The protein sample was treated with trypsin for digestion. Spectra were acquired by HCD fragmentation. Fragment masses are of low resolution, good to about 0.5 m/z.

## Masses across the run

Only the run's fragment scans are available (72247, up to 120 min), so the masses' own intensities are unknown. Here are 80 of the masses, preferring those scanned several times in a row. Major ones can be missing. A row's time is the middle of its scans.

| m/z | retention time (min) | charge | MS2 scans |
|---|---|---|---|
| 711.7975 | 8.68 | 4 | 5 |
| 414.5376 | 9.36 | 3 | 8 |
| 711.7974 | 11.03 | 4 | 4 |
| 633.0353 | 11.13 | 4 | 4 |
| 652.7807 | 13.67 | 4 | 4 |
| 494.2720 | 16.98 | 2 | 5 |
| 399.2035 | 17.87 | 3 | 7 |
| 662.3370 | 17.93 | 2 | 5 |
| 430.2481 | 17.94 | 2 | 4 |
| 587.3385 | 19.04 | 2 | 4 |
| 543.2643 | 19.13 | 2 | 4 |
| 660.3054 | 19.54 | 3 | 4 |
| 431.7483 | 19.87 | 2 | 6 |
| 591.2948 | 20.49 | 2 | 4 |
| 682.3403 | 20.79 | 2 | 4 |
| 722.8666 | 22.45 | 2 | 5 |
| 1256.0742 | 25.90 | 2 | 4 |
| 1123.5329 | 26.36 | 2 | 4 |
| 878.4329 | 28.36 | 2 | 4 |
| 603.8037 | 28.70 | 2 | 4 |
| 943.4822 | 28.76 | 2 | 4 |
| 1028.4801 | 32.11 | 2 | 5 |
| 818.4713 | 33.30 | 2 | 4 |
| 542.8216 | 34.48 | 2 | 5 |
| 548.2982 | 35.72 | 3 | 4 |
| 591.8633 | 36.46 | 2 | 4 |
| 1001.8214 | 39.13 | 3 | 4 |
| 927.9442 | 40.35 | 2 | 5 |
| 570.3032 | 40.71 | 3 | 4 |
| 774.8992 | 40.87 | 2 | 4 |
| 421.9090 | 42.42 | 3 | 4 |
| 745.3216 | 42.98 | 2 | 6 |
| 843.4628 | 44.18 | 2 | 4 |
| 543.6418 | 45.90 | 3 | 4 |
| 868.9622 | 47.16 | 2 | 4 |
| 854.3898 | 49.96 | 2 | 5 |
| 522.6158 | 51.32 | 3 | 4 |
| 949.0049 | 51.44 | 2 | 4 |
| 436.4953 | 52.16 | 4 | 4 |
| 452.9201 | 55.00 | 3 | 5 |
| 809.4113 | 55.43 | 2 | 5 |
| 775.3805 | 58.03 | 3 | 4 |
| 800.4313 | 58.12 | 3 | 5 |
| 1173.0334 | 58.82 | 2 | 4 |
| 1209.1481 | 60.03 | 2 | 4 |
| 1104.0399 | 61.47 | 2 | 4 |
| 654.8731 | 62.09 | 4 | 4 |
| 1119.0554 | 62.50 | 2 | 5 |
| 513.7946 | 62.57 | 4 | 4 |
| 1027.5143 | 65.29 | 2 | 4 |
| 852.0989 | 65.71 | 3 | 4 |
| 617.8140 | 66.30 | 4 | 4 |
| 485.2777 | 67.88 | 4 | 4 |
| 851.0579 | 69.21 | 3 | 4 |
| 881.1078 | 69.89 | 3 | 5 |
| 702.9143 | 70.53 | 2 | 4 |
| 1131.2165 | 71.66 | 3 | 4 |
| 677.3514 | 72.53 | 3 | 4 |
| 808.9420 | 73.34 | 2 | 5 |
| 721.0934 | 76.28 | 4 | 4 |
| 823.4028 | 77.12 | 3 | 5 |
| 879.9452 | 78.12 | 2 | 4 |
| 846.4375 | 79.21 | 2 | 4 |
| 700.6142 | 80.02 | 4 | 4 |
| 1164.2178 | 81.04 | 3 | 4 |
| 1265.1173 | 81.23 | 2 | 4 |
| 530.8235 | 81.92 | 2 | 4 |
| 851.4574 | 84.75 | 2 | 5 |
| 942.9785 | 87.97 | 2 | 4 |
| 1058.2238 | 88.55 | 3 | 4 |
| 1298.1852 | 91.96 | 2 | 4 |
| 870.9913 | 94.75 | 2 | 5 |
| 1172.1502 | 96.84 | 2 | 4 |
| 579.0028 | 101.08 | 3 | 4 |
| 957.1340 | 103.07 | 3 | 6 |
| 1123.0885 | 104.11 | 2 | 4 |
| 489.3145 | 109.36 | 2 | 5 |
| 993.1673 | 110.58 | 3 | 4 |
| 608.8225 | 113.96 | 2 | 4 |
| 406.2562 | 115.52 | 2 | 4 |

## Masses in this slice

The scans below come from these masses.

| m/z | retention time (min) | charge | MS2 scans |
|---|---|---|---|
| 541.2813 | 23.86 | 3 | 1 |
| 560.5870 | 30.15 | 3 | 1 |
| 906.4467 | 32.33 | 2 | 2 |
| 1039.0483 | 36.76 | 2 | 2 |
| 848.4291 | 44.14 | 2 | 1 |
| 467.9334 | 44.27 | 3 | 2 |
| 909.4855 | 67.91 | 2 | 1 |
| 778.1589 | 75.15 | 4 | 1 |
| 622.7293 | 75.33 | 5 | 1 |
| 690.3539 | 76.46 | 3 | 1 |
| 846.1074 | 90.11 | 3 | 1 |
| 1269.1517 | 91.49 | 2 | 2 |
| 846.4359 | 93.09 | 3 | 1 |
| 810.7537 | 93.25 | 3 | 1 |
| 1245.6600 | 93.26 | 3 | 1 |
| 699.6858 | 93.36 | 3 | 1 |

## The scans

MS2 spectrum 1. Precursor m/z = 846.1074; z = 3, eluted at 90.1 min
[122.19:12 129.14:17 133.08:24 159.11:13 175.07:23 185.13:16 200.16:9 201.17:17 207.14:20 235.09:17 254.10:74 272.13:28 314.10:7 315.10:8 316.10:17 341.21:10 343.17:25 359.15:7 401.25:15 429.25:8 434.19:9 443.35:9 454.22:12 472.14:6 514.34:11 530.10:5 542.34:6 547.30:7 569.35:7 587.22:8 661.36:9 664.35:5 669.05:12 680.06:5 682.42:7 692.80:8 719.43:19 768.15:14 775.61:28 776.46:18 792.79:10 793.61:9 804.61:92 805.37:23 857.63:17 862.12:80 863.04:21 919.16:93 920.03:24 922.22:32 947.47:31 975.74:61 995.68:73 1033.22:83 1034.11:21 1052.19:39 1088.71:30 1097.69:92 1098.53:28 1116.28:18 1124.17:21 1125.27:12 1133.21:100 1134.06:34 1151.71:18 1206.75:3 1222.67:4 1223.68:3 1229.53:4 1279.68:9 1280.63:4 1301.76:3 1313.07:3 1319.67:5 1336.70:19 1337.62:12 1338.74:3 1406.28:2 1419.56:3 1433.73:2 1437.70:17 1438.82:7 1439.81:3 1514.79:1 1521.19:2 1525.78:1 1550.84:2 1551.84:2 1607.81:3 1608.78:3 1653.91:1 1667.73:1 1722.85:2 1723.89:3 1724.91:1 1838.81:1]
Assigned peaks:
y21(2+): 1133.21
y17(2+): 919.16
y20(2+): 1097.69
y15(2+): 804.61
y19(2+): 1033.22
y16(2+): 862.12
b3-H2O: 254.10
y18(2+): 975.74
y8: 947.47
y20-H2O(2+): 1088.71
b3: 272.13
y6: 775.61
b4: 343.17
y1: 175.07
y21-H2O(2+): 1124.17
y13(2+): 719.43
y12: 1336.70
b22-H2O(2+): 1116.28
y6 13C: 776.46
y3(2+): 201.17
y13: 1437.70
y3: 401.25
b2: 159.11
y12(2+): 669.05
y12 13C: 1337.62
b5-H2O: 454.22
y4: 514.34
y11: 1279.68
y5: 661.36
b6: 587.22
a4: 315.10
y13 13C: 1438.82
b7-H2O: 682.42
b5: 472.14
y12-NH3: 1319.67
y10: 1222.67
y11 13C: 1280.63
y10 13C: 1223.68
y15 13C: 1608.78
y15: 1607.81
y14: 1550.84
y16: 1722.85
y14 13C: 1551.84
Sequences that fit: {"GTIAEDLNDGLTGGFKGDNFLLIR": "99%"}

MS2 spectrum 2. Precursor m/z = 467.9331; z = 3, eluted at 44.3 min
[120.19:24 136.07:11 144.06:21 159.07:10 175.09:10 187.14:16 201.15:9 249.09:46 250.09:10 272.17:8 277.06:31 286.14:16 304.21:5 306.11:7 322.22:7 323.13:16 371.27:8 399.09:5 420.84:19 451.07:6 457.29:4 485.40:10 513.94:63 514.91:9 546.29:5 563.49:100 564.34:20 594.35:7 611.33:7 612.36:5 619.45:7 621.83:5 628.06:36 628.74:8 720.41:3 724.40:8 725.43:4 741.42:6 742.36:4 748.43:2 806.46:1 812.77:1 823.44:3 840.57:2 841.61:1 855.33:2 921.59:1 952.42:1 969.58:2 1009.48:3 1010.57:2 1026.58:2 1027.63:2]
Assigned peaks:
y10(2+): 563.49
y9(2+): 513.94
a2: 249.09
y11(2+): 628.06
b2: 277.06
y7(2+): 420.84
y1: 175.09
y8(2+): 485.40
y6-NH3: 724.40
y2: 272.17
y6(2+): 371.27
y5-NH3: 611.33
b6-H2O(2+): 322.22
y6: 741.42
y6-NH3 13C: 725.43
y7: 840.57
y8: 969.58
y9: 1026.58
y9 13C: 1027.63
y7 13C: 841.61
Sequences that fit: {"FEVGEVITVRPR": "99%"}

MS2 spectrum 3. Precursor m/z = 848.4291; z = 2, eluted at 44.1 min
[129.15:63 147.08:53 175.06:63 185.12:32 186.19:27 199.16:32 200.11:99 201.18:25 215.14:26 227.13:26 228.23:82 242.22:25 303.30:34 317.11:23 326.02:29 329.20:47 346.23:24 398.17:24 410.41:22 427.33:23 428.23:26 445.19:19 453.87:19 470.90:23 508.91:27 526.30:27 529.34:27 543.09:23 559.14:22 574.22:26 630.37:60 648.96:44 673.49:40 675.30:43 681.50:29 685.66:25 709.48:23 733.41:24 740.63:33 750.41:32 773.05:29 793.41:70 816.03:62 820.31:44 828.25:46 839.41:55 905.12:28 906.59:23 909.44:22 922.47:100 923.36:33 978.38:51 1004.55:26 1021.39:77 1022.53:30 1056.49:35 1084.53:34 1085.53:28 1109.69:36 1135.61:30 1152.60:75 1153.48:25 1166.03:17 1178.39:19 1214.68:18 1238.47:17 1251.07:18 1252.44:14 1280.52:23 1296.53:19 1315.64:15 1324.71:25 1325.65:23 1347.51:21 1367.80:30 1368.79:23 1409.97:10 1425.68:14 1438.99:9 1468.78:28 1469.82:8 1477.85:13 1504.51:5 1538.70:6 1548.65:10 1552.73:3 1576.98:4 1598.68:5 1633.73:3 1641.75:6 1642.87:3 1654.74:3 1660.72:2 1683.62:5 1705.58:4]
Assigned peaks:
y7: 922.47
a2: 200.11
b2: 228.23
y8: 1021.39
y9: 1152.60
y6: 793.41
y1: 175.06
y5: 630.37
p-H2O(2+): 839.41
b3: 329.20
b6: 675.30
y7 13C: 923.36
y8 13C: 1022.53
y9-NH3: 1135.61
y11: 1367.80
y12: 1468.78
b5-H2O: 526.30
y8-NH3: 1004.55
y3-NH3: 428.23
y9 13C: 1153.48
y2: 346.23
b4-H2O: 398.17
y10: 1280.52
y3-H2O: 427.33
y11 13C: 1368.79
y3: 445.19
y12 13C: 1469.82
Sequences that fit: {"NLTSQMVEYGQVK[+43.0058]R": "90%"}

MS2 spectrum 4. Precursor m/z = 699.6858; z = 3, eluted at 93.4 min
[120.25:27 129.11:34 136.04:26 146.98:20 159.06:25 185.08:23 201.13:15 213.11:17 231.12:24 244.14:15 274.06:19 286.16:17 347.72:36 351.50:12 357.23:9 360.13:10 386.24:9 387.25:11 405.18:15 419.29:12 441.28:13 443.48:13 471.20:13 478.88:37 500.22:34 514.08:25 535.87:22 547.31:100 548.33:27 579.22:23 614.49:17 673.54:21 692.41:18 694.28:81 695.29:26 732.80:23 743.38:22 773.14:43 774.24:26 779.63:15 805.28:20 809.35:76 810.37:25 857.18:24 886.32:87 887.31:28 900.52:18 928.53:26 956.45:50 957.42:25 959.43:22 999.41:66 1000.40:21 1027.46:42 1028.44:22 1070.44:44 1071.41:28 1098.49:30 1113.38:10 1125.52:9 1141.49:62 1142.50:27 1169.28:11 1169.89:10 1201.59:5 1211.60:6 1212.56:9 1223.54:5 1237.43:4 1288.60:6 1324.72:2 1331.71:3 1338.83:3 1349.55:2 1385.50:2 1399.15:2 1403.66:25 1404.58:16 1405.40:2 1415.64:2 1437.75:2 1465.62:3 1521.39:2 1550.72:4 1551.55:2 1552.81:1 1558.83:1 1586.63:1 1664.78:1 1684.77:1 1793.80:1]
Assigned peaks:
y4: 547.31
b8: 886.32
y5: 694.28
y6: 809.35
b9: 999.41
b11: 1141.49
y7: 956.45
b10: 1070.44
b7: 773.14
y8: 1027.46
y7(2+): 478.88
y5(2+): 347.72
y1-H2O: 129.11
b9(2+): 500.22
y9: 1098.49
b8 13C: 887.31
b10 13C: 1071.41
b11 13C: 1142.50
y4 13C: 548.33
b7 13C: 774.24
y5 13C: 695.29
b13: 1403.66
y6 13C: 810.37
y7 13C: 957.42
b2: 231.12
b10(2+): 535.87
y8 13C: 1028.44
b9 13C: 1000.40
y14(2+): 805.28
y1: 146.98
y4(2+) or b5(2+): 274.06
y2-NH3: 286.16
b13 13C: 1404.58
b6(2+): 351.50
b7(2+): 387.25
b3: 360.13
y10: 1211.60
b12: 1288.60
b14: 1550.72
b13-H2O: 1385.50
y11: 1324.72
b14 13C: 1551.55
Sequences that fit: {"[+27.9949]-SDEEGRALLAAFDFPFRK": "60%", "S[+27.9949]DEEGRALLAAFDFPFRK": "25%"}

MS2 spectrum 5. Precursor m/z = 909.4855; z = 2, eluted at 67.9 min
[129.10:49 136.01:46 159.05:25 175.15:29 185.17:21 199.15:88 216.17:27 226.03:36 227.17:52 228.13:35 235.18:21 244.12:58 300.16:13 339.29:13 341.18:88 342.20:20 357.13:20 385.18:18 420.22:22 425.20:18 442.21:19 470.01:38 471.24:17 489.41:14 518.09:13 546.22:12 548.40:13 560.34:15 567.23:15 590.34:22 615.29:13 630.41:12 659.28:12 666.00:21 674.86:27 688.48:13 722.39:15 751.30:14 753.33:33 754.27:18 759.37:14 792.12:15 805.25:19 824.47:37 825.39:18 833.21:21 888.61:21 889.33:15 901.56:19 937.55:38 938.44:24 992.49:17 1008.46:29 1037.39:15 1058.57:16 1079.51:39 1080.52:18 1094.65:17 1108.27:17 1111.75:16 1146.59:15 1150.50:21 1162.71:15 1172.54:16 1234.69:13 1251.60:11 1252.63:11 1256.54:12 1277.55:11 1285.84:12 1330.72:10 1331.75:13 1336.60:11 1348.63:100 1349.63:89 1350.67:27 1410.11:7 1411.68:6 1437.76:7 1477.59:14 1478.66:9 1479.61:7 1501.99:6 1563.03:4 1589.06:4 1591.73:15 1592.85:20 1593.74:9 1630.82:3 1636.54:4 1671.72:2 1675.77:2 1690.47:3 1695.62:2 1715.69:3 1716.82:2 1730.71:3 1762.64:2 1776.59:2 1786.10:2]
Assigned peaks:
y14: 1348.63
y14 13C: 1349.63
b3: 341.18
a2: 199.15
b2: 227.17
Imm-Y: 136.01
y11: 1079.51
y9: 937.55
y8: 824.47
y7: 753.33
y10: 1008.46
y14(2+): 674.86
y2-H2O: 159.05
y9 13C: 938.44
y4: 420.22
y6: 590.34
y12: 1150.50
y14-H2O(2+): 666.00
a4: 442.21
y7 13C: 754.27
y11 13C: 1080.52
y8 13C: 825.39
b7-NH3: 722.39
y16: 1591.73
b5: 567.23
y15: 1477.59
y13: 1251.60
y13 13C: 1252.63
y15 13C: 1478.66
Sequences that fit: {"IINEPTAAALAYGLDKGT": "99%"}

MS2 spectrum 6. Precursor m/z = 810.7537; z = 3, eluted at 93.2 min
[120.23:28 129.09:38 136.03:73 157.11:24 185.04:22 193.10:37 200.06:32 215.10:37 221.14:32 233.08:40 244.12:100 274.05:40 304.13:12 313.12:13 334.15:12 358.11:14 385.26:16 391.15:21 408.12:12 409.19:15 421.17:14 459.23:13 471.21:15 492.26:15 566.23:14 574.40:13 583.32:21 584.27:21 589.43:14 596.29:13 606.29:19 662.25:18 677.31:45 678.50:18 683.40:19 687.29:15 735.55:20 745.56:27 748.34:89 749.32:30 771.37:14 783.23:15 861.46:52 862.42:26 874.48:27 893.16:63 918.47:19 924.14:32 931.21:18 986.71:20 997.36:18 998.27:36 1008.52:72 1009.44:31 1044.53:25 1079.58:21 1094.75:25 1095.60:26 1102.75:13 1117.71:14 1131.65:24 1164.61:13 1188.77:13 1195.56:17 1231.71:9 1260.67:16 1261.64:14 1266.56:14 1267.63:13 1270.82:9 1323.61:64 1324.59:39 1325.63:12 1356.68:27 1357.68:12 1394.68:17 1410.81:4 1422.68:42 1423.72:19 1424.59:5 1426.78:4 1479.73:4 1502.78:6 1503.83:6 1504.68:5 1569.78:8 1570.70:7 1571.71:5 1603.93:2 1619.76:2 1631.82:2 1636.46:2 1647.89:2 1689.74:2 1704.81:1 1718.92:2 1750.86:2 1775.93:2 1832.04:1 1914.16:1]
Assigned peaks:
y2: 244.12
y7: 748.34
Imm-Y: 136.03
y9: 1008.52
b13: 1323.61
y8: 861.46
y6: 677.31
b14: 1422.68
b3: 274.05
b13 13C: 1324.59
y1-H2O: 129.09
y18(2+): 924.14
y9 13C: 1009.44
y7 13C: 749.32
y17(2+): 874.48
y8 13C: 862.42
b2-H2O: 185.04
y3: 391.15
b5: 584.27
y11(2+) or y17(3+): 583.32
y5: 606.29
b6: 683.40
b14 13C: 1423.72
y19(2+): 997.36
y6 13C: 678.50
b13(2+): 662.25
b11: 1195.56
y4: 492.26
a4: 409.19
b5-H2O: 566.23
b11-H2O(2+): 589.43
b12: 1266.56
y11: 1164.61
b12 13C: 1267.63
b15: 1569.78
b15 13C: 1570.70
Sequences that fit: {"SDAYFVLRDGAAGVFLAANTFPK": "99%"}

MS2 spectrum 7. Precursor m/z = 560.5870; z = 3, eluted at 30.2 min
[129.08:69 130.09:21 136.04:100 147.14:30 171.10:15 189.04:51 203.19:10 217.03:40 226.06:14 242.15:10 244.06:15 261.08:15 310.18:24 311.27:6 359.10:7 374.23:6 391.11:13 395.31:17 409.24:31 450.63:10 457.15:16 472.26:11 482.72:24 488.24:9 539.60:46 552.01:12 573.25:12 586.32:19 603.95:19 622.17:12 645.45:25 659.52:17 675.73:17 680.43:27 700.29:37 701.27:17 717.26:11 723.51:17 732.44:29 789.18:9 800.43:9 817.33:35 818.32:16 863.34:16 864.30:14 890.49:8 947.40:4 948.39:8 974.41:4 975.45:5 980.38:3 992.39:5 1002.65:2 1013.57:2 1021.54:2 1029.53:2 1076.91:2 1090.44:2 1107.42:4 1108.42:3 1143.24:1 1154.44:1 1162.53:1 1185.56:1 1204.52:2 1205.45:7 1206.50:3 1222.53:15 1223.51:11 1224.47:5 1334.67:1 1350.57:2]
Assigned peaks:
Imm-Y: 136.04
y1-H2O: 129.08
a2: 189.04
b2: 217.03
y5: 700.29
b7: 817.33
b7(2+): 409.24
y1: 147.14
y11(2+): 732.44
y2: 310.18
y4: 586.32
y5 13C: 701.27
y11-H2O(2+): 723.51
y10(2+): 675.73
y3: 457.15
y6: 863.34
b7 13C: 818.32
y9: 1222.53
b5: 573.25
y7-NH3: 975.45
y7: 992.39
y8: 1107.42
y7-H2O: 974.41
b8: 980.38
y8 13C: 1108.42
y10: 1350.57
Sequences that fit: {"SEIKDDEYNEFYK": "99%"}

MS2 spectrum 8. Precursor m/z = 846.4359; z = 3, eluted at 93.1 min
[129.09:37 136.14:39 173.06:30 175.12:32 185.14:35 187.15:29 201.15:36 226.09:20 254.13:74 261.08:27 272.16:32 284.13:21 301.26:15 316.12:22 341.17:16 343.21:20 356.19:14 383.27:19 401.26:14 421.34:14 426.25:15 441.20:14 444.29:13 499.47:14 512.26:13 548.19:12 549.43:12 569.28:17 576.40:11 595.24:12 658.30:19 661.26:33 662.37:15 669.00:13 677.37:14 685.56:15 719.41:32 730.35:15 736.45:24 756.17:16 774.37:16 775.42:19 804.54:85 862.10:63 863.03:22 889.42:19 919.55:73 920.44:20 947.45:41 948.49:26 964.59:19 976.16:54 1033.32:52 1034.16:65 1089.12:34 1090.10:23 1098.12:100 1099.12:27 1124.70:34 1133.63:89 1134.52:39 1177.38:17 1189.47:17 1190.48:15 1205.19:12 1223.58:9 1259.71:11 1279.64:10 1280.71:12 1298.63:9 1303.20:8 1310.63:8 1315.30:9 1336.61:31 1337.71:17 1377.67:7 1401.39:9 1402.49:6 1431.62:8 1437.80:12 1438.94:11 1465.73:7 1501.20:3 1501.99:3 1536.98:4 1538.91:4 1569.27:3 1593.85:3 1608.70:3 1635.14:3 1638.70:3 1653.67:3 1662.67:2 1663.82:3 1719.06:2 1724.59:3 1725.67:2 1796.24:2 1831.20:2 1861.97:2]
Compared with scan 1, the neutral mass is about 0.99 Da heavier. Shared peaks include that scan's y13(2+), y15(2+), y16(2+), y17(2+), y18(2+), y19(2+), y20(2+) and y21(2+).
Assigned peaks:
y20(2+): 1098.12
y21(2+): 1133.63
y15(2+): 804.54
b3-H2O: 254.13
y17(2+): 919.55
y16(2+): 862.10
y18(2+): 976.16
y19(2+): 1033.32
y8: 947.45
y3(2+): 201.15
y5: 661.26
b3: 272.16
y1: 175.12
y13(2+): 719.41
y12: 1336.61
y8 13C: 948.49
b4: 343.21
y6: 775.42
y3-H2O: 383.27
b14(2+): 658.30
b6-H2O or y16-H2O(3+): 569.28
y12 13C: 1337.71
y21(3+): 756.17
y5 13C: 662.37
y3: 401.26
y12(2+): 669.00
y13: 1437.80
y13 13C: 1438.94
y11: 1279.64
Sequences that fit: {"GTIAEDLN[+0.9840]DGLTGGFKGDNFLLIR": "98%"}

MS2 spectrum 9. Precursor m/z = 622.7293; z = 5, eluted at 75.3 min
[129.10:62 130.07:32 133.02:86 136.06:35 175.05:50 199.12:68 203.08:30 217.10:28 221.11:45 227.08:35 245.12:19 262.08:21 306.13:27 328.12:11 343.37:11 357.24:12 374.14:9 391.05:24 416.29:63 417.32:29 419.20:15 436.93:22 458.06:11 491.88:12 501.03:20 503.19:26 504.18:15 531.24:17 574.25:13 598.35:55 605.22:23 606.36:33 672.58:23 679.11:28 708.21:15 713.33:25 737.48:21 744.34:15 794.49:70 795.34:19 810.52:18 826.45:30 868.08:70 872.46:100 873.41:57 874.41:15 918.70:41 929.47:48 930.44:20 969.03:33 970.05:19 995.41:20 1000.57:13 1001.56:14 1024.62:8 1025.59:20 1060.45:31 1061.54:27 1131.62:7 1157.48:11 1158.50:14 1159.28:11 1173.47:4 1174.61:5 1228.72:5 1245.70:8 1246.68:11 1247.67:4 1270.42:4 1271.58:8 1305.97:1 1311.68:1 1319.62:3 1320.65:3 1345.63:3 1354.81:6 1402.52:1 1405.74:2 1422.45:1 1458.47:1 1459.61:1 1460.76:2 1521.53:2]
Assigned peaks:
y7: 872.46
y14(2+): 868.08
y13(2+): 794.49
a2: 199.12
y3: 416.29
y1-H2O: 129.10
y7 13C: 873.41
b9: 929.47
y15(2+): 918.70
b2: 227.08
y16(2+): 969.03
b10: 1060.45
y7(2+): 436.93
y12(2+): 737.48
b9 13C: 930.44
y17(2+): 1025.59
y8(2+): 501.03
y4: 531.24
y8: 1000.57
a3: 328.12
a12: 1246.68
y10: 1245.70
y9: 1131.62
y10-NH3: 1228.72
b11: 1173.47
Sequences that fit: {"LLEAKN[+0.9840]STAMLTTFNEVNMKPIMDLRK": "75%"}

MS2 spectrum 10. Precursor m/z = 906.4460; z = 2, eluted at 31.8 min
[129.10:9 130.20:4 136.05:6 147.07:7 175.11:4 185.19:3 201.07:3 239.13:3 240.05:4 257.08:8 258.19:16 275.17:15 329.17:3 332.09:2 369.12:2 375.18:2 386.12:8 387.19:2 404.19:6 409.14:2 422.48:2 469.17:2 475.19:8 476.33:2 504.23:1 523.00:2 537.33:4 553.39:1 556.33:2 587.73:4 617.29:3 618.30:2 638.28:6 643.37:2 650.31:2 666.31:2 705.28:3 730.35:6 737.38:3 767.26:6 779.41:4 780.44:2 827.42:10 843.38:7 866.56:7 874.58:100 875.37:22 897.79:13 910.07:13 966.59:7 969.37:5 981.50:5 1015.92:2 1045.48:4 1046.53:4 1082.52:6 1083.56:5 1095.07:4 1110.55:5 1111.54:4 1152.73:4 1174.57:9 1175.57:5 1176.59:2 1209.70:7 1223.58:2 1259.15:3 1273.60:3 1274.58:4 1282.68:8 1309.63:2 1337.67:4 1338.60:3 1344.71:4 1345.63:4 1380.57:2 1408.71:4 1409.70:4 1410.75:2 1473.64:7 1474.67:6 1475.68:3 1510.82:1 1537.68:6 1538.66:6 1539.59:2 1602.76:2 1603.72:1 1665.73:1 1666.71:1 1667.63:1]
Assigned peaks:
y2-NH3: 258.19
y2: 275.17
y1-H2O: 129.10
b10: 1174.57
y3-H2O: 386.12
y4: 475.19
y2-H2O: 257.08
b7: 843.38
y1: 147.07
b13: 1537.68
b13 13C: 1538.66
b6: 730.35
y3: 404.19
y9: 1082.52
y6: 767.26
Imm-Y: 136.05
y5: 638.28
y8: 969.37
b10 13C: 1175.57
y9 13C: 1083.56
b12: 1408.71
b11: 1337.67
b9: 1045.48
b12 13C: 1409.70
b5: 617.29
b2-H2O: 201.07
b11 13C: 1338.60
a11: 1309.63
y4 13C: 476.33
b3: 375.18
b14 13C: 1666.71
b4: 504.23
b14: 1665.73
Sequences that fit: {"AM[+15.9949]RELLLSDEYAEQK": "99%"}

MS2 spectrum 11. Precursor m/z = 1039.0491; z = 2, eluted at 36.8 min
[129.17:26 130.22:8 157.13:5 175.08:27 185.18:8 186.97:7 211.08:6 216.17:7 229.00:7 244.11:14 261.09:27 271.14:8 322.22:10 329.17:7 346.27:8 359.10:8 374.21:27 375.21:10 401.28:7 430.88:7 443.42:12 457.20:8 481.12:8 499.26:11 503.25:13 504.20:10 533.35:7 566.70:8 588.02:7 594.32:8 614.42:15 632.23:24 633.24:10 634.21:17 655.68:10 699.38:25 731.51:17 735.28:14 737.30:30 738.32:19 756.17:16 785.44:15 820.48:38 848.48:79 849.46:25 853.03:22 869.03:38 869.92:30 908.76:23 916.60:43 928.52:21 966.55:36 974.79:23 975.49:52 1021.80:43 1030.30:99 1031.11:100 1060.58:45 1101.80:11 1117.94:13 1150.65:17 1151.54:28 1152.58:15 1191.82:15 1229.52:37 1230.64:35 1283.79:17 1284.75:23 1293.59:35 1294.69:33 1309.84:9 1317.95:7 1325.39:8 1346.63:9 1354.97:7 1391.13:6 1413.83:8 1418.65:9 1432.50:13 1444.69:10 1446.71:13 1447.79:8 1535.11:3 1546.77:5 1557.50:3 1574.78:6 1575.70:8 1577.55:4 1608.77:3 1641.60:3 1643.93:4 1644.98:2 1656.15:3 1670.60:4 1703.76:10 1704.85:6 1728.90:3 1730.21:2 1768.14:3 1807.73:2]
Assigned peaks:
p-H2O(2+): 1030.30
b8: 848.48
b10: 1060.58
a8: 820.48
y11: 1229.52
y11 13C: 1230.64
y3: 374.21
y2: 261.09
y1-H2O: 129.17
b8 13C: 849.46
y5: 632.23
b9-NH3: 928.52
y6: 731.51
b6: 634.21
y5-H2O: 614.42
b7: 735.28
y2-NH3: 244.11
y4: 503.25
b16: 1703.76
y5 13C: 633.24
y3 13C: 375.21
b13: 1346.63
b3: 271.14
y10(2+): 566.70
b15: 1574.78
b16 13C: 1704.85
a15: 1546.77
y15: 1643.93
y15 13C: 1644.98
Sequences that fit: {"GGRYTVTLPDGTKVEELNK": "99%"}

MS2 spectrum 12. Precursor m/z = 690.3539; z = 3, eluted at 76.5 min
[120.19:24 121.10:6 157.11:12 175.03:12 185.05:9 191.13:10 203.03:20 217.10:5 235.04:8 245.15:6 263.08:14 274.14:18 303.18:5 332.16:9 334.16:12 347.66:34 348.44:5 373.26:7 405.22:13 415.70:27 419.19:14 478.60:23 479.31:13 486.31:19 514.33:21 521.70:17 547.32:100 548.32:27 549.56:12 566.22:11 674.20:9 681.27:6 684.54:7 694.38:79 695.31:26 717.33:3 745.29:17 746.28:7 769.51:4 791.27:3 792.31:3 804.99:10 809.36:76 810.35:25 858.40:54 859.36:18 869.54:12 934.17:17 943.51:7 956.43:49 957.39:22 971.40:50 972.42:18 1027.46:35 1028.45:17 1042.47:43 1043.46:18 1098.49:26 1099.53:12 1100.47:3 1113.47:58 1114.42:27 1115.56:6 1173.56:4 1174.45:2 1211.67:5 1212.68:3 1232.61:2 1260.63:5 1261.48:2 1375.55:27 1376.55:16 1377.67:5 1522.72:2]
Assigned peaks:
y4: 547.32
y5: 694.38
y6: 809.36
b11: 1113.47
b8: 858.40
b9: 971.40
y7: 956.43
b10: 1042.47
y8: 1027.46
y5(2+): 347.66
b11 13C: 1114.42
b13: 1375.55
y4 13C: 548.32
y5 13C: 695.31
y9: 1098.49
Imm-F: 120.19
y7(2+): 478.60
y7 13C: 957.39
y8(2+): 514.33
b2: 203.03
b9(2+): 486.31
b8 13C: 859.36
b10 13C: 1043.46
y4(2+): 274.14
b9 13C: 972.42
y16(2+): 934.17
y8 13C: 1028.45
b7: 745.29
b10(2+): 521.70
b13 13C: 1376.55
y6(2+): 405.22
a2: 175.03
y15(2+): 869.54
y9 13C: 1099.53
y14(2+): 804.99
b2-H2O: 185.05
b3: 332.16
b6: 674.20
b7 13C: 746.28
p-H2O(3+): 684.54
b7(2+): 373.26
b12: 1260.63
y2: 303.18
y10: 1211.67
a7: 717.33
y6-NH3: 792.31
y6-H2O: 791.27
y10 13C: 1212.68
b12 13C: 1261.48
b14: 1522.72
Sequences that fit: {"SDEEGRALLAAFDFPFRK": "99%"}

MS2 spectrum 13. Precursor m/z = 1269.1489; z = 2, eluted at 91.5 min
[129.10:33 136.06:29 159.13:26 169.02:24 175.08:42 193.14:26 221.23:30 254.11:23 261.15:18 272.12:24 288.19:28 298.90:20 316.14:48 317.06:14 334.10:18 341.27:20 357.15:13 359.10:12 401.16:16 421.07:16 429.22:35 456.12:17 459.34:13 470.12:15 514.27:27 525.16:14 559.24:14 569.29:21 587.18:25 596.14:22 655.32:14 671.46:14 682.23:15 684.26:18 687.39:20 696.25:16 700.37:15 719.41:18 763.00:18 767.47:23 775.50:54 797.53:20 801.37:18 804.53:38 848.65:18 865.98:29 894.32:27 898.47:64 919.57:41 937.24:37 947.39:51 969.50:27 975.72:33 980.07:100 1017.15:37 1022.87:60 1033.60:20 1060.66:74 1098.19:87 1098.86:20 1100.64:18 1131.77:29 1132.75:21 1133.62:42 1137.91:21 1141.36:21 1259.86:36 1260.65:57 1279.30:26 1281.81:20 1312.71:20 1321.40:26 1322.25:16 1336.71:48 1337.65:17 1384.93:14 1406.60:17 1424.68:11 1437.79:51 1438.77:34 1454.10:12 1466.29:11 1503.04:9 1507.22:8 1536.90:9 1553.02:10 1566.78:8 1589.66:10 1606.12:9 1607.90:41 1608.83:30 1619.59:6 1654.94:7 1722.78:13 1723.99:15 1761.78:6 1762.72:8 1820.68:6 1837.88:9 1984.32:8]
Same neutral mass as scan 8, at another charge, but 2 min earlier. Recurring here: that scan's y12, y13, y13(2+), y15(2+), y17(2+), y19(2+), y20(2+) and y21(2+).
Assigned peaks:
y20(2+): 1098.19
y6: 775.50
y13: 1437.79
y8: 947.39
y12: 1336.71
y21(2+): 1133.62
y1: 175.08
y17(2+): 919.57
y15: 1607.90
y15(2+): 804.53
p-H2O(2+): 1259.86
y13 13C: 1438.77
y15 13C: 1608.83
y2: 288.19
y4: 514.27
b10-H2O: 969.50
b2: 159.13
b6: 587.18
b3: 272.12
b3-H2O: 254.11
b6-H2O: 569.29
y19(2+): 1033.60
b11: 1100.64
y13(2+): 719.41
y12 13C: 1337.65
y3: 401.16
b7: 700.37
a6: 559.24
y16: 1722.78
y17: 1837.88
b18: 1762.72
Sequences that fit: {"GTIAEDLN[+0.9840]DGLTGGFKGDNFLLIR": "95%"}

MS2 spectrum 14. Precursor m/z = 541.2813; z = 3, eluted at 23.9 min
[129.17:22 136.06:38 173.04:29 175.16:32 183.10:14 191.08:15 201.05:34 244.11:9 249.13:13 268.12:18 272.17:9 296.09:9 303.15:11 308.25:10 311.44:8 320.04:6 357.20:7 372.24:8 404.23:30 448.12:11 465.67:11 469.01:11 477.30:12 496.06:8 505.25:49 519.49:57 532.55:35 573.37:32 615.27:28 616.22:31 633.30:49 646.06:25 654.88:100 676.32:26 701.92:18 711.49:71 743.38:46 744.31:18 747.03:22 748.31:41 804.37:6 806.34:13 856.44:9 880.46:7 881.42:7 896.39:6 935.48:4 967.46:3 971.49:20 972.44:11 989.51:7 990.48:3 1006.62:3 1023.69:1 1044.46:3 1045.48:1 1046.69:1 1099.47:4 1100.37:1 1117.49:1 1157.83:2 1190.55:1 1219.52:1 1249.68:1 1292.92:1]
Assigned peaks:
y10(2+): 654.88
y11(2+): 711.49
y4: 505.25
y5 or b5: 633.30
b6-H2O: 743.38
y6: 748.31
Imm-Y: 136.06
b2: 201.05
y9(2+): 573.37
y1: 175.16
y3: 404.23
a2: 173.04
b5-H2O or y5-H2O: 615.27
y12(2+): 747.03
b8-H2O or y8-H2O: 971.49
b6-H2O 13C: 744.31
b2-H2O: 183.10
b4: 477.30
y2: 303.15
b5-H2O(2+) or y5-H2O(2+): 308.25
b7-H2O: 856.44
b3-H2O: 296.09
b6-H2O(2+): 372.24
b9-H2O: 1099.47
b9-H2O 13C: 1100.37
b9: 1117.49
Sequences that fit: {"EAIYRQLDQTTQR": "99%"}

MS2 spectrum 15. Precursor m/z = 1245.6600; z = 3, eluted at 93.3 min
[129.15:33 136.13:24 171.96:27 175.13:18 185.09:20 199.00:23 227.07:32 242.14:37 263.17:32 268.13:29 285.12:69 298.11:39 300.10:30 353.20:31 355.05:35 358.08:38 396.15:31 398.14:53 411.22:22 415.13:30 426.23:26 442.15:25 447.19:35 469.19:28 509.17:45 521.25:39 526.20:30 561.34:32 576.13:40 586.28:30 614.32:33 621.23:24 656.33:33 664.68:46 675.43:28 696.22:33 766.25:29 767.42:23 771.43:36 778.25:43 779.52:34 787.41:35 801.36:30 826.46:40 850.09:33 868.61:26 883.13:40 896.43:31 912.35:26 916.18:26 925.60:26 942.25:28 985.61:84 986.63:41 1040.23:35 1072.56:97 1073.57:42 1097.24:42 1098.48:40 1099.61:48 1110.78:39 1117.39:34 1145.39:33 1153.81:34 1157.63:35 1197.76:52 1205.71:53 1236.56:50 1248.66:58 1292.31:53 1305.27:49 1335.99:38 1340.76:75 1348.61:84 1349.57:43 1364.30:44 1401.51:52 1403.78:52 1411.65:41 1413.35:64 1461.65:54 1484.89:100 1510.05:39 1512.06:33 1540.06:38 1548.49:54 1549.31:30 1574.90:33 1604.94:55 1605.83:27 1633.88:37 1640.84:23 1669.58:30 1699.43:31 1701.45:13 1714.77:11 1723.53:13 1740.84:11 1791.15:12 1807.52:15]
Assigned peaks:
y20(2+): 1072.56
y25(2+): 1348.61
y9: 985.61
y12 or b13: 1340.76
b3: 285.12
y30(2+): 1604.94
y29(2+): 1548.49
b4: 398.14
y22(2+) or b23(2+): 1197.76
y10: 1099.61
y13: 1411.65
y9 13C: 986.63
y7: 787.41
y4: 447.19
y5: 561.34
b5: 526.20
b3-NH3: 268.13
y26(3+): 942.25
b2: 171.96
Imm-Y: 136.13
y15-NH3: 1640.84
y1: 175.13
Sequences that fit: {"GNILQIQGSQLSTSYPGGQFVFAIQNPTLINKGSR via the M+1 peak": "50%", "GNILQIQGSQLSTSYPGGQ[+0.9840]FVFAIQNPTLINKGSR": "15%", "GNILQIQGSQ[+0.9840]LSTSYPGGQFVFAIQNPTLINKGSR": "5%"}

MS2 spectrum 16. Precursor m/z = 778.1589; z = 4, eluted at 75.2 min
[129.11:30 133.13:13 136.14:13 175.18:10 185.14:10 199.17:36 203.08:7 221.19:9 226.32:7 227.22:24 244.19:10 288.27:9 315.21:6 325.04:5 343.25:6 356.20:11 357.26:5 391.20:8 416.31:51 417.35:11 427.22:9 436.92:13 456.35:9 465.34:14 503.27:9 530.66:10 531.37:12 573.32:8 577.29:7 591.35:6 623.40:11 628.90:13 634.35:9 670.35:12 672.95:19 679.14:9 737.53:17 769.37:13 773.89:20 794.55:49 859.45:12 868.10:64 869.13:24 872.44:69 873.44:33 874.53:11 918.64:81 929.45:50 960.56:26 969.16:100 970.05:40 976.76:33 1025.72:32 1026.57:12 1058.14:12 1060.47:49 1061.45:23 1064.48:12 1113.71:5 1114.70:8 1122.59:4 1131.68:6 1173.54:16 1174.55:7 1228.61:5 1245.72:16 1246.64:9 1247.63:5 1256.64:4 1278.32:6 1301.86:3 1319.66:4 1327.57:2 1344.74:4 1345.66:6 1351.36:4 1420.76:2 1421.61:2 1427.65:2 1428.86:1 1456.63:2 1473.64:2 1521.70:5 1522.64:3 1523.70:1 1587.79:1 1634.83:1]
Assigned peaks:
y16(2+): 969.16
y15(2+): 918.64
y7: 872.44
y14(2+): 868.10
y3: 416.31
b9: 929.45
b10: 1060.47
y13(2+): 794.55
a2: 199.17
y7 13C: 873.44
y17(2+): 1025.72
y1-H2O: 129.11
b2: 227.22
b10 13C: 1061.45
p-H2O(4+): 773.89
y11(2+): 672.95
y12(2+): 737.53
y10: 1245.72
b11: 1173.54
b9(2+): 465.34
y7(2+): 436.92
y4: 531.37
b6: 670.35
b3: 356.20
y3 13C: 417.35
y10(2+): 623.40
b10(2+): 530.66
b4: 427.22
b11 13C: 1174.55
y9: 1131.68
y22(2+): 1278.32
y9-H2O: 1113.71
y10-NH3: 1228.61
b12-H2O: 1256.64
y11: 1344.74
y12-NH3: 1456.63
y13: 1587.79
Sequences that fit: {"LLEAKN[+0.9840]STAMLTTFNEVNMKPIMDLRK": "98%"}

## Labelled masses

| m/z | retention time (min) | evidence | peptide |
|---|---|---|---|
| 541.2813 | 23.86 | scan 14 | EAIYRQLDQTTQR |
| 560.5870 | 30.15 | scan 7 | SEIKDDEYNEFYK |
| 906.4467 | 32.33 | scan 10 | AM[+15.9949]RELLLSDEYAEQK |
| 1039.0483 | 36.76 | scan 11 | GGRYTVTLPDGTKVEELNK |
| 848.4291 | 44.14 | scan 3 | NLTSQMVEYGQVK[+43.0058]R |
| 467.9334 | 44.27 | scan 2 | FEVGEVITVRPR |
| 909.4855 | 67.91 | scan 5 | IINEPTAAALAYGLDKGT |
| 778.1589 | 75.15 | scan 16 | LLEAKN[+0.9840]STAMLTTFNEVNMKPIMDLRK |
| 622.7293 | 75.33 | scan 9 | LLEAKN[+0.9840]STAMLTTFNEVNMKPIMDLRK (uncertain) |
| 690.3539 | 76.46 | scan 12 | SDEEGRALLAAFDFPFRK |
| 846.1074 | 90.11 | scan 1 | GTIAEDLNDGLTGGFKGDNFLLIR |
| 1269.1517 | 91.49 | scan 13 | GTIAEDLN[+0.9840]DGLTGGFKGDNFLLIR |
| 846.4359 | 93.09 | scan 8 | GTIAEDLN[+0.9840]DGLTGGFKGDNFLLIR |
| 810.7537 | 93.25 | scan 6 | SDAYFVLRDGAAGVFLAANTFPK |
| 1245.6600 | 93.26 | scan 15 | GNILQIQGSQLSTSYPGGQFVFAIQNPTLINKGSR via the M+1 peak (only a guess) |
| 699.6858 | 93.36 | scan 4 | [+27.9949]-SDEEGRALLAAFDFPFRK (site uncertain) |